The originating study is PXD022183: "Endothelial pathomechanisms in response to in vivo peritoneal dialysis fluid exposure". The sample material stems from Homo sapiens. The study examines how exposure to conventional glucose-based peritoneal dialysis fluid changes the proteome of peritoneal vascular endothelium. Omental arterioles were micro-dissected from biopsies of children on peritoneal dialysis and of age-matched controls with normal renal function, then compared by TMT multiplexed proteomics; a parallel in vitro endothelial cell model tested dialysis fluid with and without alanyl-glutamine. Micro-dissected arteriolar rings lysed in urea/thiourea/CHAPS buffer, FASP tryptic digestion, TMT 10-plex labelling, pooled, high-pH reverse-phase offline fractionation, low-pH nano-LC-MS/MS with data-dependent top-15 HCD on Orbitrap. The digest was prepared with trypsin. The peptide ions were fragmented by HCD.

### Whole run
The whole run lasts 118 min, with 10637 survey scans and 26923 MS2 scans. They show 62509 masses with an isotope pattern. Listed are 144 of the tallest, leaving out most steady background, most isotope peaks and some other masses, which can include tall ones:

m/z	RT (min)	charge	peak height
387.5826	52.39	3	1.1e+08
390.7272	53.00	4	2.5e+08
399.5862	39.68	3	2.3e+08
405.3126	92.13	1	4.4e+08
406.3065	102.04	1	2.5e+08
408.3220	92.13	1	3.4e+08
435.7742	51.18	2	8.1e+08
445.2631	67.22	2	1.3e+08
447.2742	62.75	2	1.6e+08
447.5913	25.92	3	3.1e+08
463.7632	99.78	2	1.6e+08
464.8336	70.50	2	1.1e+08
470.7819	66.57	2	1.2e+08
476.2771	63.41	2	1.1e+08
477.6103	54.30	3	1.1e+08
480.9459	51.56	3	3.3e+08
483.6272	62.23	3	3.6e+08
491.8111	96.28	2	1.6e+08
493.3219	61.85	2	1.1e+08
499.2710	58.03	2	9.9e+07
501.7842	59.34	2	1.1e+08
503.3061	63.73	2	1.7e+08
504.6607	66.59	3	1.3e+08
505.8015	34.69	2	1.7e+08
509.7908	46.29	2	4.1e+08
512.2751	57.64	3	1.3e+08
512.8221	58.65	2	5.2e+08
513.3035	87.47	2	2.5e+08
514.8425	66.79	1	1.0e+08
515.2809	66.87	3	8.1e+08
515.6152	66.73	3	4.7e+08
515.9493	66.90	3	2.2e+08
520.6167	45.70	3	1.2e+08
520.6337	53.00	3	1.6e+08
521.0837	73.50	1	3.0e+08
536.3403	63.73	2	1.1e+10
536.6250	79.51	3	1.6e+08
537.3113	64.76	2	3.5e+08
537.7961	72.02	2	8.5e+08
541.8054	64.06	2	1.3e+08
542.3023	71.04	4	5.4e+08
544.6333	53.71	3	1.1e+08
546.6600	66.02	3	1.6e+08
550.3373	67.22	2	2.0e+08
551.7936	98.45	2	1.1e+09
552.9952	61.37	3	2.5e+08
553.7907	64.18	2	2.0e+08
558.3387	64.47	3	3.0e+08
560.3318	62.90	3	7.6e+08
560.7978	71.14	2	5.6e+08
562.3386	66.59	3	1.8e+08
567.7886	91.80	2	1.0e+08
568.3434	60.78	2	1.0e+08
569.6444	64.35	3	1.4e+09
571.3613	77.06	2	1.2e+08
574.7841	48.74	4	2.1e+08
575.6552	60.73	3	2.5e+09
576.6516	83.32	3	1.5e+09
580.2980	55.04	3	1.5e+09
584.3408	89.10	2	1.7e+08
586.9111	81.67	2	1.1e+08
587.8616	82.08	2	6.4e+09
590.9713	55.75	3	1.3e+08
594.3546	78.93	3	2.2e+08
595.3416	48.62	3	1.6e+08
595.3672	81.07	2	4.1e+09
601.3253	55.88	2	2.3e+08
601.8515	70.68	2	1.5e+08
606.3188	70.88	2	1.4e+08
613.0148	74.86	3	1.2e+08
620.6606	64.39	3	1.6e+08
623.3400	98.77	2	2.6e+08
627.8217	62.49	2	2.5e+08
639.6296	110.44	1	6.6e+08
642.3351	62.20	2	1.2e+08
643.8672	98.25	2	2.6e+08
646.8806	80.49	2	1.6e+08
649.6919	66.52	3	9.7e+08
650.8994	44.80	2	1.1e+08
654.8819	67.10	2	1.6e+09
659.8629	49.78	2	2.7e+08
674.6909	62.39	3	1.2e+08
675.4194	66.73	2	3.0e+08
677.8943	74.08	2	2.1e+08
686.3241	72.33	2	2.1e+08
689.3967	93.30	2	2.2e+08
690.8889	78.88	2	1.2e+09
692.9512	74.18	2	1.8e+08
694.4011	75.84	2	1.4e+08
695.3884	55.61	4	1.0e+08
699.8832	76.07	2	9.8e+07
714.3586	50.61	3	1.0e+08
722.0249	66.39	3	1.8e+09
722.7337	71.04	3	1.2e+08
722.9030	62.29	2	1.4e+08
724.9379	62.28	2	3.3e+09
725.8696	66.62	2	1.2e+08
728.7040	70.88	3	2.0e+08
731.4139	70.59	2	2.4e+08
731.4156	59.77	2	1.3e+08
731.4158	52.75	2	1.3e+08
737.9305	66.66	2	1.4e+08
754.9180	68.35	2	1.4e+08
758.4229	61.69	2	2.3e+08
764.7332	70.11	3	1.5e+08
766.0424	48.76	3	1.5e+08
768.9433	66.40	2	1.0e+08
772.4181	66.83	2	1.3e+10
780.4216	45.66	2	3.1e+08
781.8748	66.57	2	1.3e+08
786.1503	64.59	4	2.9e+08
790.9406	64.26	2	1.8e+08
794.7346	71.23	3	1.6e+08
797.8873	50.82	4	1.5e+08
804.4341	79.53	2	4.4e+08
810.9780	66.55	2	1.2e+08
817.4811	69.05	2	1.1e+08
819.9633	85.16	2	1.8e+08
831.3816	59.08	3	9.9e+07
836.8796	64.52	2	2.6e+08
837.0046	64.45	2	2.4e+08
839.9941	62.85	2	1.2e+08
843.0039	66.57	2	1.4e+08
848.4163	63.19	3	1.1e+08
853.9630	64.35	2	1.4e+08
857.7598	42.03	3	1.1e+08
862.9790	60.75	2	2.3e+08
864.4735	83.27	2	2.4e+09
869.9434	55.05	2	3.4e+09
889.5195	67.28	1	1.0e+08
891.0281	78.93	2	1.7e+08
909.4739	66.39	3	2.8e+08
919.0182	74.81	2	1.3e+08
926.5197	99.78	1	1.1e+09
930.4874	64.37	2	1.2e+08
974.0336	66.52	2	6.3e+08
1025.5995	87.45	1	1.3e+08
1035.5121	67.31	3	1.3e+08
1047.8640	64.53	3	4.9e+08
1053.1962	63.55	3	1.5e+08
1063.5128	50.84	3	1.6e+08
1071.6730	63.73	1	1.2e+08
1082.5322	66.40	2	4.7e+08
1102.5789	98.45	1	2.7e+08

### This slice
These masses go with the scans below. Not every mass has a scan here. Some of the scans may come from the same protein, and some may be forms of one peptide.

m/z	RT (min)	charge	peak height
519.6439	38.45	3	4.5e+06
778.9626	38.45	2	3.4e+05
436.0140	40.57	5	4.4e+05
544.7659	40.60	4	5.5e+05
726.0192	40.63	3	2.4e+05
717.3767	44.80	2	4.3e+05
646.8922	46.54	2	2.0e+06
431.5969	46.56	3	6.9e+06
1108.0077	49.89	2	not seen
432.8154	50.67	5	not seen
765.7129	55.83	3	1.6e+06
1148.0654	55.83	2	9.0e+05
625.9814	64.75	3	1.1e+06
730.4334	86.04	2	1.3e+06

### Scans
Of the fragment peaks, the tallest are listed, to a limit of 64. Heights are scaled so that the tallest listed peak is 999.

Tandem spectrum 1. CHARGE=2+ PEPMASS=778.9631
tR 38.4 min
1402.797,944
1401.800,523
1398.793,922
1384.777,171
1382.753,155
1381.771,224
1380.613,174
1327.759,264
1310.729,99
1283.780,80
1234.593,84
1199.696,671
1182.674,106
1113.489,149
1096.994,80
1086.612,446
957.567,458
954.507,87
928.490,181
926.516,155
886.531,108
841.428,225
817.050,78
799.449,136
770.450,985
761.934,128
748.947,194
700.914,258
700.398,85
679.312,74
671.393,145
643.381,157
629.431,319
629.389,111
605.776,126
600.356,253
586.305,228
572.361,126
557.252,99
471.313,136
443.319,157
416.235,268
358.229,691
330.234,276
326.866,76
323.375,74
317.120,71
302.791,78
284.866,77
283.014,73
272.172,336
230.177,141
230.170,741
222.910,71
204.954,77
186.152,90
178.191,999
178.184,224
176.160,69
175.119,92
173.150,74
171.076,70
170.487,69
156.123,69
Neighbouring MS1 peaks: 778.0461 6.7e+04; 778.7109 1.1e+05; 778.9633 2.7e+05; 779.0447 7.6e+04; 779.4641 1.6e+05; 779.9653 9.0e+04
Explained peaks:
ion	m/z
y1 +R	175.119
y2 +P	272.172
y3 +K(+229.16)	629.431
y5 +QE	886.531
y6 +A	957.567
y7 +E	1086.612
y8 +I	1199.696
b1 +(+229.16)-Q	358.229
b2 +I	471.313
b3 +E	600.356
b4 +A	671.393
b5 +Q	799.449
b6 +E	928.490
b7++ +K(+229.16)	643.381
y8-NH3	1182.674
a1	330.234
a2	443.319
a3	572.361
parent-NH3++	770.450
cleaved tag	230.170
Possible sequences:
1. (+229.16)-QIEAQEK(+229.16)PR: 99%
Source protein: Spectrin beta chain, non-erythrocytic 1 (SPTBN1, Q01082)

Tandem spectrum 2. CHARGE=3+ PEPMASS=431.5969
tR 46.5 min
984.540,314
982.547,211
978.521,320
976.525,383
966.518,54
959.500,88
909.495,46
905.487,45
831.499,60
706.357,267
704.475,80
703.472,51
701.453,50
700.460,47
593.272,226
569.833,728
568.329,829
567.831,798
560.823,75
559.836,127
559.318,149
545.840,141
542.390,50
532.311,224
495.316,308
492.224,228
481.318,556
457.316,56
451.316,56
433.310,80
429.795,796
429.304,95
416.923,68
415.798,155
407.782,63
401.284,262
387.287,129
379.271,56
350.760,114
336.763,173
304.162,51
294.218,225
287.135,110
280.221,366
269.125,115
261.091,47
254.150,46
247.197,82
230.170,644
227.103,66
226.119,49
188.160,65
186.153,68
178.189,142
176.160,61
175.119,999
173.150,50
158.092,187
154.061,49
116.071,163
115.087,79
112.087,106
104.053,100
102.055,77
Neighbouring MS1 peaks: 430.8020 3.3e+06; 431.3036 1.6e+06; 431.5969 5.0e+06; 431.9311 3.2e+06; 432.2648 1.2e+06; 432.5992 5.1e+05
Explained peaks:
ion	m/z
y1 +R	175.119
y2 +E	304.162
y4 +GM	492.224
y5 +T	593.272
y6 +L	706.357
b1++ +(+229.16)-K(+229.16)	294.218
b2++ +L	350.760
b3++ +T	401.284
b4++ +G	429.795
b5++ +M	495.316
b6++ +E	559.836
y1-NH3	158.092
y2-NH3	287.135
imm E	102.055
imm M	104.053
imm R-NH3	112.087
cleaved tag	230.170
Possible sequences:
1. (+229.16)-K(+229.16)LTGMER: 99%
Source protein: Spectrin beta chain, non-erythrocytic 1 (SPTBN1, Q01082)

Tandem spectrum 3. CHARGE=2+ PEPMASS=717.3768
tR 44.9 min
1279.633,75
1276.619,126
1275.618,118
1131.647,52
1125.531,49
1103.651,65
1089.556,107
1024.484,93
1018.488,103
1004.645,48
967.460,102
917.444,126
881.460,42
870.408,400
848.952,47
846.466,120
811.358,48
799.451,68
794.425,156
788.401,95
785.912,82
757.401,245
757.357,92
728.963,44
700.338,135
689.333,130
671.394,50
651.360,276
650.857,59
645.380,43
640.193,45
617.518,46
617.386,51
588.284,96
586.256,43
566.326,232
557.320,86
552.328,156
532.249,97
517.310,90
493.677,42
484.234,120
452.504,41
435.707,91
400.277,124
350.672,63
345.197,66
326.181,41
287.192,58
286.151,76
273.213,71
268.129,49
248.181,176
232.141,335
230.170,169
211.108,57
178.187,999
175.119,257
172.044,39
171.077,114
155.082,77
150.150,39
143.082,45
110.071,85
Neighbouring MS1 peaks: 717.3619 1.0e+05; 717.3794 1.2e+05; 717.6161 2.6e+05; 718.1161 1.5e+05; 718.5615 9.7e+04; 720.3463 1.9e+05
Explained peaks:
ion	m/z
y1 +R	175.119
y4 +TLQ	517.310
y7 +TVE	846.466
y9 +QN(+0.98)	1089.556
b1 +(+229.16)-D	345.197
b3 +QN(+0.98)	588.284
b4 +T	689.333
b5 +V	788.401
b6 +E	917.444
b7 +T	1018.488
y2-NH3	286.151
cleaved tag	230.170
Possible sequences:
1. (+229.16)-DQN(+0.98)TVETLQR: 85%
2. (+229.16)-DQ(+0.98)NTVETLQR: 10%
Too few site-determining ions to place the modification firmly.
Source protein: Spectrin beta chain, non-erythrocytic 1 (SPTBN1, Q01082)

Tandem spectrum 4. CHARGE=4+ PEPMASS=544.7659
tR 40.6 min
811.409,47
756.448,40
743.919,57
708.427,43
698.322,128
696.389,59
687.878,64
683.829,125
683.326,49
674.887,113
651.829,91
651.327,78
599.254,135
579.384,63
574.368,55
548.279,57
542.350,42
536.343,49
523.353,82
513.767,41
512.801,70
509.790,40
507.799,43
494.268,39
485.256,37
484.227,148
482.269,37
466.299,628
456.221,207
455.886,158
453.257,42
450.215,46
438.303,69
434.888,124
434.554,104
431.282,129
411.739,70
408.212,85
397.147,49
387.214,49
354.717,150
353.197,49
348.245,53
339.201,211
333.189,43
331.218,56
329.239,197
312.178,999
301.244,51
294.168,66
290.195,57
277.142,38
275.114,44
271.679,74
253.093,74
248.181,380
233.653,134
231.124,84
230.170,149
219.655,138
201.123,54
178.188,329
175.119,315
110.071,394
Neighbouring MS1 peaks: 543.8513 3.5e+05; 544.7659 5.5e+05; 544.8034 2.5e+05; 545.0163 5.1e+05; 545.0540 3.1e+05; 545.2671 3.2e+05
Explained peaks:
ion	m/z
y1 +R	175.119
y2 +H	312.178
y4 +GN(+0.98)	484.227
y5 +D	599.254
y6 +V	698.322
y7 +I	811.409
b1 +(+229.16)-V	329.239
b2 +H	466.299
b2++	233.653
b3 +L	579.384
b3++	290.195
b4 +E	708.427
b4++	354.717
b5++ +N	411.739
b6++ +M(+15.99)	485.256
b7++ +G	513.767
b10++ +SHD	683.326
b10+++	455.886
y2-H2O	294.168
b8-H2O++	548.279
a1	301.244
a2	438.303
internal-HD	253.093
internal-GSHD	397.147
imm H	110.071
cleaved tag	230.170
b10+++ isotope	456.221
Possible sequences:
1. (+229.16)-VHLENM(+15.99)GSHDIVDGN(+0.98)HR: 98%
Source protein: Spectrin beta chain, non-erythrocytic 1 (SPTBN1, Q01082) (or a close relative)

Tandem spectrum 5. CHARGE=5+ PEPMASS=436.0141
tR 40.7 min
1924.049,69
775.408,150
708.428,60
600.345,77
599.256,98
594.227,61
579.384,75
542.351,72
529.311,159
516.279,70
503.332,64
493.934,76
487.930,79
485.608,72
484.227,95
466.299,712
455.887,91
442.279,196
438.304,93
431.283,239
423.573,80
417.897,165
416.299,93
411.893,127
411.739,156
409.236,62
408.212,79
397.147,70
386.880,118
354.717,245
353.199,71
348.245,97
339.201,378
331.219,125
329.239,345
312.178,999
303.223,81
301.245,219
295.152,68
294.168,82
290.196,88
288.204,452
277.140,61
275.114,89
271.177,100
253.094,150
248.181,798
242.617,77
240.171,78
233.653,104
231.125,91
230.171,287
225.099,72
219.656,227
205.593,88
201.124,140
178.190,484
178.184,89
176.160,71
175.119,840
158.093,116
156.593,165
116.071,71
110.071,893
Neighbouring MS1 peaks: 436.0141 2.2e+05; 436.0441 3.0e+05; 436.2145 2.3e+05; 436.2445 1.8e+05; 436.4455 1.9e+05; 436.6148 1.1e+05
The same neutral mass as scan 4, in a different charge state and at about the same time. Shared peaks include that scan's b4, b4++, b5++, b10+++, y1, y2, y4 and y5.
Explained peaks:
ion	m/z
y1 +R	175.119
y2 +H	312.178
y2++	156.593
y4 +GN(+0.98)	484.227
y4++	242.617
y5 +D	599.256
b1 +(+229.16)-V	329.239
b2 +H	466.299
b2++	233.653
b3 +L	579.384
b3++	290.196
b4 +E	708.428
b4++	354.717
b5++ +N	411.739
b10+++	455.887
y1-NH3	158.093
y2-H2O	294.168
y2-NH3	295.152
y3-NH3++	205.593
a1	301.245
a2	438.304
internal-SH	225.099
internal-HD	253.094
internal-GSHD	397.147
imm H	110.071
cleaved tag	230.171
Possible sequences:
1. (+229.16)-VHLENM(+15.99)GSHDIVDGN(+0.98)HR: 95%
Source protein: Spectrin beta chain, non-erythrocytic 1 (SPTBN1, Q01082) (or a close relative)

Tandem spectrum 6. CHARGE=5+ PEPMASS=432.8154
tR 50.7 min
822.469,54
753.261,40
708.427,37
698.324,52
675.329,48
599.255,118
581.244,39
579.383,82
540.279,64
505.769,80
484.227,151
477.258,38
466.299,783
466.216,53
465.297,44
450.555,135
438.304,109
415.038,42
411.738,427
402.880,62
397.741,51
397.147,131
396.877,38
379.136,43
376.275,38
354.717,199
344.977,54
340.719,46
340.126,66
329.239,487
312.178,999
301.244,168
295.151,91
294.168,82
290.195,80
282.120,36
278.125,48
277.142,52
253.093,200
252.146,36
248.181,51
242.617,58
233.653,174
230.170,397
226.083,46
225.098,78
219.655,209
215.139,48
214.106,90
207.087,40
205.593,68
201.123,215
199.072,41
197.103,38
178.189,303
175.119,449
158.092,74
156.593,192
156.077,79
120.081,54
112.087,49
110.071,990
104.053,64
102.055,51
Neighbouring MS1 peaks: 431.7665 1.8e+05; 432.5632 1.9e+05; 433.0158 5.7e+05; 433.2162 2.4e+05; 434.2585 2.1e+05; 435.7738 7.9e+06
Against scan 5, the neutral mass is about 15.99 Da lighter. Shared peaks include that scan's b4++, b5++, y1, y2, y2++, y4, y4++ and y5. Moved by the same mass, divided by the ion's charge: scan 5's b10+++ to 450.555.
Explained peaks:
ion	m/z
y1 +R	175.119
y2 +H	312.178
y2++	156.593
y3++ +N(+0.98)	214.106
y4 +G	484.227
y4++	242.617
y5 +D	599.255
y6 +V	698.324
b1 +(+229.16)-V	329.239
b2 +H	466.299
b2++	233.653
b3 +L	579.383
b3++	290.195
b4 +E	708.427
b4++	354.717
b5 +N	822.469
b5++	411.738
b6++ +M	477.258
b7++ +G	505.769
b10++ +SHD	675.329
b10+++	450.555
y1-NH3	158.092
y2-H2O	294.168
y2-NH3	295.151
y3-NH3++	205.593
y4-H2O	466.216
y5-H2O	581.244
b8-H2O++	540.279
a1	301.244
a2	438.304
internal-SH-CO	197.103
internal-SH-H2O	207.087
internal-SH	225.098
internal-HD	253.093
internal-GSH	282.120
internal-SHD	340.126
internal-GSHD	397.147
imm E	102.055
imm M	104.053
imm H	110.071
imm R-NH3	112.087
cleaved tag	230.170
Possible sequences:
1. (+229.16)-VHLENMGSHDIVDGN(+0.98)HR: 99%
Source protein: Spectrin beta chain, non-erythrocytic 1 (SPTBN1, Q01082) (or a close relative)

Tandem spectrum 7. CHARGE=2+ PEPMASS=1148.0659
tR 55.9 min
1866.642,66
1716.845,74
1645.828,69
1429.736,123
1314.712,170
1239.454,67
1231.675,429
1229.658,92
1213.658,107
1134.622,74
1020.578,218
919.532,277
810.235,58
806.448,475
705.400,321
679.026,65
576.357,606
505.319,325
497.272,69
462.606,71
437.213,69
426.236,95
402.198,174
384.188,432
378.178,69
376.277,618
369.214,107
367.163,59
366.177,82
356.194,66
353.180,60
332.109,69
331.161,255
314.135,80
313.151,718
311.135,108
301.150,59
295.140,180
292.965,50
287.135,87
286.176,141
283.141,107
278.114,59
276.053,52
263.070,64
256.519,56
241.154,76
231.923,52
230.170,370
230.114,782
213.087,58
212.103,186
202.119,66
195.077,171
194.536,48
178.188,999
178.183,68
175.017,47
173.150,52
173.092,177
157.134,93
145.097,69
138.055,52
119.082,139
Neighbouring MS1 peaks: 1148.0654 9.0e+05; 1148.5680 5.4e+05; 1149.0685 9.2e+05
Explained peaks:
ion	m/z
y1 +K(+229.16)	376.277
y2 +E	505.319
y3 +A	576.357
y4 +E	705.400
y5 +T	806.448
y6 +L	919.532
y7 +T	1020.578
y8 +N	1134.622
y9 +P	1231.675
b2 +TQ	230.114
b3 +T	331.161
b4 +A	402.198
y9-H2O	1213.658
y10-CH4SO	1314.712
y11-CH4SO	1429.736
y14-CH4SO	1716.845
b2-H2O	212.103
b2-NH3	213.087
b3-H2O	313.151
b3-NH3	314.135
b4-H2O	384.188
b5-H2O	497.272
a2	202.119
internal-TA-CO	145.097
internal-TA	173.092
internal-DM(+15.99)	263.070
internal-QTA-H2O	283.141
internal-TAI	286.176
internal-QTA	301.150
internal-SED	332.109
internal-PNTL	426.236
cleaved tag	230.170
Possible sequences:
1. TQTAIASEDM(+15.99)PNTLTEAEK(+229.16): 99%
Source protein: Spectrin beta chain, non-erythrocytic 1 (SPTBN1, Q01082)

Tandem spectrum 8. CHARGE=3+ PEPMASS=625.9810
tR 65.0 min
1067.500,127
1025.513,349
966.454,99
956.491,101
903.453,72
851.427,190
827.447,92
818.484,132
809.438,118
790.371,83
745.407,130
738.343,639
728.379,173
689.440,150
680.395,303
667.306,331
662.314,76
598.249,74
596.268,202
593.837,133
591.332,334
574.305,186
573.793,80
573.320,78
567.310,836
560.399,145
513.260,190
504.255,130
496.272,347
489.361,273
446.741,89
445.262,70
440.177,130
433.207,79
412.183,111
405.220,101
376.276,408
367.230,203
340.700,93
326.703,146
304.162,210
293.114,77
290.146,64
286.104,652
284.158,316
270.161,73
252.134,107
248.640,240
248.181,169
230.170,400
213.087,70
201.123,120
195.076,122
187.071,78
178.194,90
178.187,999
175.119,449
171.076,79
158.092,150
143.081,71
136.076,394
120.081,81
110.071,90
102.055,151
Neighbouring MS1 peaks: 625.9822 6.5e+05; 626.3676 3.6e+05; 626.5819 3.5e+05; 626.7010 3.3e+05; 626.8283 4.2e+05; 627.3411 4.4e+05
Explained peaks:
ion	m/z
y1 +R	175.119
y2 +E	304.162
y3 +E	433.207
y4 +Y	596.268
y5 +A	667.306
y6 +A	738.343
y7 +I	851.427
y8 +D	966.454
y9 +T	1067.500
b1 +(+229.16)-H	367.230
b2 +E	496.272
b2++	248.640
b3 +A	567.310
b3++	284.158
b4 +I	680.395
b4++	340.700
b5 +E	809.438
b5++	405.220
b7 +TD	1025.513
b7++	513.260
y1-NH3	158.092
b6-H2O++	446.741
b7-H2O++	504.255
internal-AA	143.081
internal-YE	293.114
imm E	102.055
imm H	110.071
imm Y	136.076
cleaved tag	230.170
Possible sequences:
1. (+229.16)-HEAIETDIAAYEER: 99%
Source protein: Spectrin beta chain, non-erythrocytic 1 (SPTBN1, Q01082)

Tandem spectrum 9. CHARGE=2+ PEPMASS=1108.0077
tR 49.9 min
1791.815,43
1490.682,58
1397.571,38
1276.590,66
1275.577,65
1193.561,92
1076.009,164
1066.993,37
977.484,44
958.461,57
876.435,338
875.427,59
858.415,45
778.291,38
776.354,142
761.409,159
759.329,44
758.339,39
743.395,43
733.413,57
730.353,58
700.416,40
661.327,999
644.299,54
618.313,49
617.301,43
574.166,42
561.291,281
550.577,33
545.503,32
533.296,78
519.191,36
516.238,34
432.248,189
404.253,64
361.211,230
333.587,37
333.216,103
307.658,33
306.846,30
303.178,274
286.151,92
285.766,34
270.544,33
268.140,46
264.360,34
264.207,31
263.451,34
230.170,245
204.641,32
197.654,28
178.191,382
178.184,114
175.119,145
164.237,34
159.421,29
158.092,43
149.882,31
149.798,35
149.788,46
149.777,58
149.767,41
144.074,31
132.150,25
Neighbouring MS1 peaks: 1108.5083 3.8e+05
Explained peaks:
ion	m/z
y1 +R	175.119
y2 +Q	303.178
y6	661.327
y7 +N(+0.98)	776.354
y8 +V	875.427
b1 +(+229.16)-M	361.211
b2 +A	432.248
b3 +E	561.291
b5 +TV	761.409
b6 +D	876.435
b7 +T	977.484
b9 +SE	1193.561
y1-NH3	158.092
y2-NH3	286.151
y4-NH3	516.238
y6-NH3	644.299
y7-H2O	758.339
y7-NH3	759.329
y9-CH4SO	958.461
y12-CH4SO	1275.577
b5-H2O	743.395
b10-CH4SO	1276.590
b12-CH4SO	1490.682
a1	333.216
a2	404.253
a3	533.296
a5	733.413
parent-CH4SO++	1076.009
cleaved tag	230.170
Possible sequences:
1. (+229.16)-MAETVDTSEM(+15.99)VN(+0.98)GATEQR: 90%
Source protein: Spectrin beta chain, non-erythrocytic 1 (SPTBN1, Q01082)

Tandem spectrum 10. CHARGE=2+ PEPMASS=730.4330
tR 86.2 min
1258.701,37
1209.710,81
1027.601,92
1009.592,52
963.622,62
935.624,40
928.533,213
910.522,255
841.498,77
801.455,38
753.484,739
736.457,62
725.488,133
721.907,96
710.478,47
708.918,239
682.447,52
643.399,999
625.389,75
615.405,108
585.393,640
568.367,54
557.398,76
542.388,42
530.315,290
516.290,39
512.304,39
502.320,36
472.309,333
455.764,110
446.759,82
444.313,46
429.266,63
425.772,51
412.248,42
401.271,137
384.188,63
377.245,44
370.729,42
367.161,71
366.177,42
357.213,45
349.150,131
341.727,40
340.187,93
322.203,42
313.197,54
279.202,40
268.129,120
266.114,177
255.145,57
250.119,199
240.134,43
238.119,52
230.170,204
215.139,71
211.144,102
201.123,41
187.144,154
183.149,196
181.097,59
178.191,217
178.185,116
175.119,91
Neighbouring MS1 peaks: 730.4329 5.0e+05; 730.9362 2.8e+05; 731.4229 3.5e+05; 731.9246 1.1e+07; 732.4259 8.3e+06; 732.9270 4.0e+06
Explained peaks:
ion	m/z
b2 +(+229.16)-AQ	429.266
b3 +T	530.315
b4 +L	643.399
b6 +PT	841.498
b7 +S	928.533
b8 +V	1027.601
y2-H2O	215.139
b3-H2O	512.304
b4-H2O	625.389
b7-H2O	910.522
b8-H2O	1009.592
b10-H2O	1209.710
a2	401.271
a3	502.320
a4	615.405
cleaved tag	230.170
Possible sequences:
1. (+229.16)-AQTLPTSVVTIT: 99%
Source protein: Spectrin beta chain, non-erythrocytic 1 (SPTBN1, Q01082)

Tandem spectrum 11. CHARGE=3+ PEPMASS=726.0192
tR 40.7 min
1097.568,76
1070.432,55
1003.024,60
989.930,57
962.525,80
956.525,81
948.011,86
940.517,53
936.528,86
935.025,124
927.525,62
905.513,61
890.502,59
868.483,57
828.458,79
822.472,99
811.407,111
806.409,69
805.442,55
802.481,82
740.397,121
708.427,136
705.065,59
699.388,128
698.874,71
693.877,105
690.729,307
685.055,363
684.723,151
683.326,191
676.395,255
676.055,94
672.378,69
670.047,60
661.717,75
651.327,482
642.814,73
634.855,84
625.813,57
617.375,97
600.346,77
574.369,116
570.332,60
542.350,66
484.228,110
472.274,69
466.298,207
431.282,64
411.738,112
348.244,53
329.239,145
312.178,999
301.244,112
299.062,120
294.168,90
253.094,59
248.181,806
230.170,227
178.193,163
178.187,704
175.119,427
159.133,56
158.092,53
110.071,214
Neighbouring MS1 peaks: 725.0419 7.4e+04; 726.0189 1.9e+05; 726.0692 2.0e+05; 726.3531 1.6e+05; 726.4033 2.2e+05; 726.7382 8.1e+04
Same neutral mass as scan 4, at another charge and at about the same time. The peaks in common include scan 4's b2, b4, b5++, b10++, y1, y2, y4 and y7.
Explained peaks:
ion	m/z
y1 +R	175.119
y2 +H	312.178
y4 +GN(+0.98)	484.228
y7 +IVD	811.407
b1 +(+229.16)-V	329.239
b2 +H	466.298
b4 +LE	708.427
b5 +N	822.472
b5++	411.738
b9++	625.813
b10++ +D	683.326
y1-NH3	158.092
y2-H2O	294.168
b5-NH3	805.442
b7-CH4SO	962.525
a1	301.244
imm H	110.071
cleaved tag	230.170
Possible sequences:
1. (+229.16)-VHLENM(+15.99)GSHDIVDGN(+0.98)HR: 90%
2. (+229.16)-VHLENMGSH(+15.99)DIVDGN(+0.98)HR: 10%
Too few site-determining ions to place the modification firmly.
Source protein: Spectrin beta chain, non-erythrocytic 1 (SPTBN1, Q01082) (or a close relative)

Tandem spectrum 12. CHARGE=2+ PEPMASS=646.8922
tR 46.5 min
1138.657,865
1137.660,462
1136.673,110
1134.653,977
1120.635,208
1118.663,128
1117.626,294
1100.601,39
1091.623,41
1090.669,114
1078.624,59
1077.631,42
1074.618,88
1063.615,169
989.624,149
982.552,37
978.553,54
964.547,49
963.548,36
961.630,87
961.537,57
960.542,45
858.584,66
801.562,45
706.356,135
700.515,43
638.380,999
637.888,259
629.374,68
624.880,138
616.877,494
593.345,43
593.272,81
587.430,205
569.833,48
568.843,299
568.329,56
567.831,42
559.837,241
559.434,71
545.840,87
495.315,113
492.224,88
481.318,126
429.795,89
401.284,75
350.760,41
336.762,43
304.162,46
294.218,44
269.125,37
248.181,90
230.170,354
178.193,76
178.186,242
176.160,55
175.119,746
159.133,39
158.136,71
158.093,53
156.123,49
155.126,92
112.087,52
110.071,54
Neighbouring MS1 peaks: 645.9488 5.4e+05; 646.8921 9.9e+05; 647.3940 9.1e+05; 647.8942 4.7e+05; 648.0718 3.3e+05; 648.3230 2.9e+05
Same neutral mass as scan 2, in a different charge state and at about the same time. The peaks in common include that scan's b4++, b5++, b6++, y1, y2, y4, y5 and y6.
Explained peaks:
ion	m/z
y1 +R	175.119
y2 +E	304.162
y4 +GM	492.224
y5 +T	593.272
y6 +L	706.356
b1 +(+229.16)-K(+229.16)	587.430
b2 +L	700.515
b3 +T	801.562
b4 +G	858.584
b4++	429.795
b5 +M	989.624
b5++	495.315
b6 +E	1118.663
b6++	559.837
y1-NH3	158.093
a1	559.434
a5	961.630
a6	1090.669
parent-H2O++	637.888
parent-NH3++	638.380
imm R-NH3	112.087
cleaved tag	230.170
Possible sequences:
1. (+229.16)-K(+229.16)LTGMER: 99%
Source protein: Spectrin beta chain, non-erythrocytic 1 (SPTBN1, Q01082)

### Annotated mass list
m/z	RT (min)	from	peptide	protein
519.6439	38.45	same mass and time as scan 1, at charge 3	(+229.16)-QIEAQEK(+229.16)PR	SPTBN1
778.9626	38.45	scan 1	(+229.16)-QIEAQEK(+229.16)PR	SPTBN1
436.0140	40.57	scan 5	(+229.16)-VHLENM(+15.99)GSHDIVDGN(+0.98)HR	SPTBN1 (or a close relative)
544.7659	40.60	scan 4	(+229.16)-VHLENM(+15.99)GSHDIVDGN(+0.98)HR	SPTBN1 (or a close relative)
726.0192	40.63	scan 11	(+229.16)-VHLENM(+15.99)GSHDIVDGN(+0.98)HR (site uncertain)	SPTBN1 (or a close relative)
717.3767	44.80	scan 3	(+229.16)-DQN(+0.98)TVETLQR (site uncertain)	SPTBN1
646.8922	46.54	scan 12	(+229.16)-K(+229.16)LTGMER	SPTBN1
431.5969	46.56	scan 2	(+229.16)-K(+229.16)LTGMER	SPTBN1
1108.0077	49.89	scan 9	(+229.16)-MAETVDTSEM(+15.99)VN(+0.98)GATEQR	SPTBN1
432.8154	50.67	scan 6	(+229.16)-VHLENMGSHDIVDGN(+0.98)HR	SPTBN1 (or a close relative)
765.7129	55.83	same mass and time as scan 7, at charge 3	TQTAIASEDM(+15.99)PNTLTEAEK(+229.16)	SPTBN1
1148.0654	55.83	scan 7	TQTAIASEDM(+15.99)PNTLTEAEK(+229.16)	SPTBN1
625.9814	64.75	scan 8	(+229.16)-HEAIETDIAAYEER	SPTBN1
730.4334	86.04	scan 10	(+229.16)-AQTLPTSVVTIT	SPTBN1

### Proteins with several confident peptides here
- Scans 1, 2, 3, 4, 5, 6, 7, 8, 9, 10, 11 and 12: 8 peptides of Spectrin beta chain, non-erythrocytic 1 (SPTBN1, Q01082). These scans cover residues 128-144, 464-477, 997-1003, 1081-1099, 1835-1844, 1933-1941, 2141-2158 and 2326-2337 of its 2364 residues. 1 of the peptides could also come from a close relative.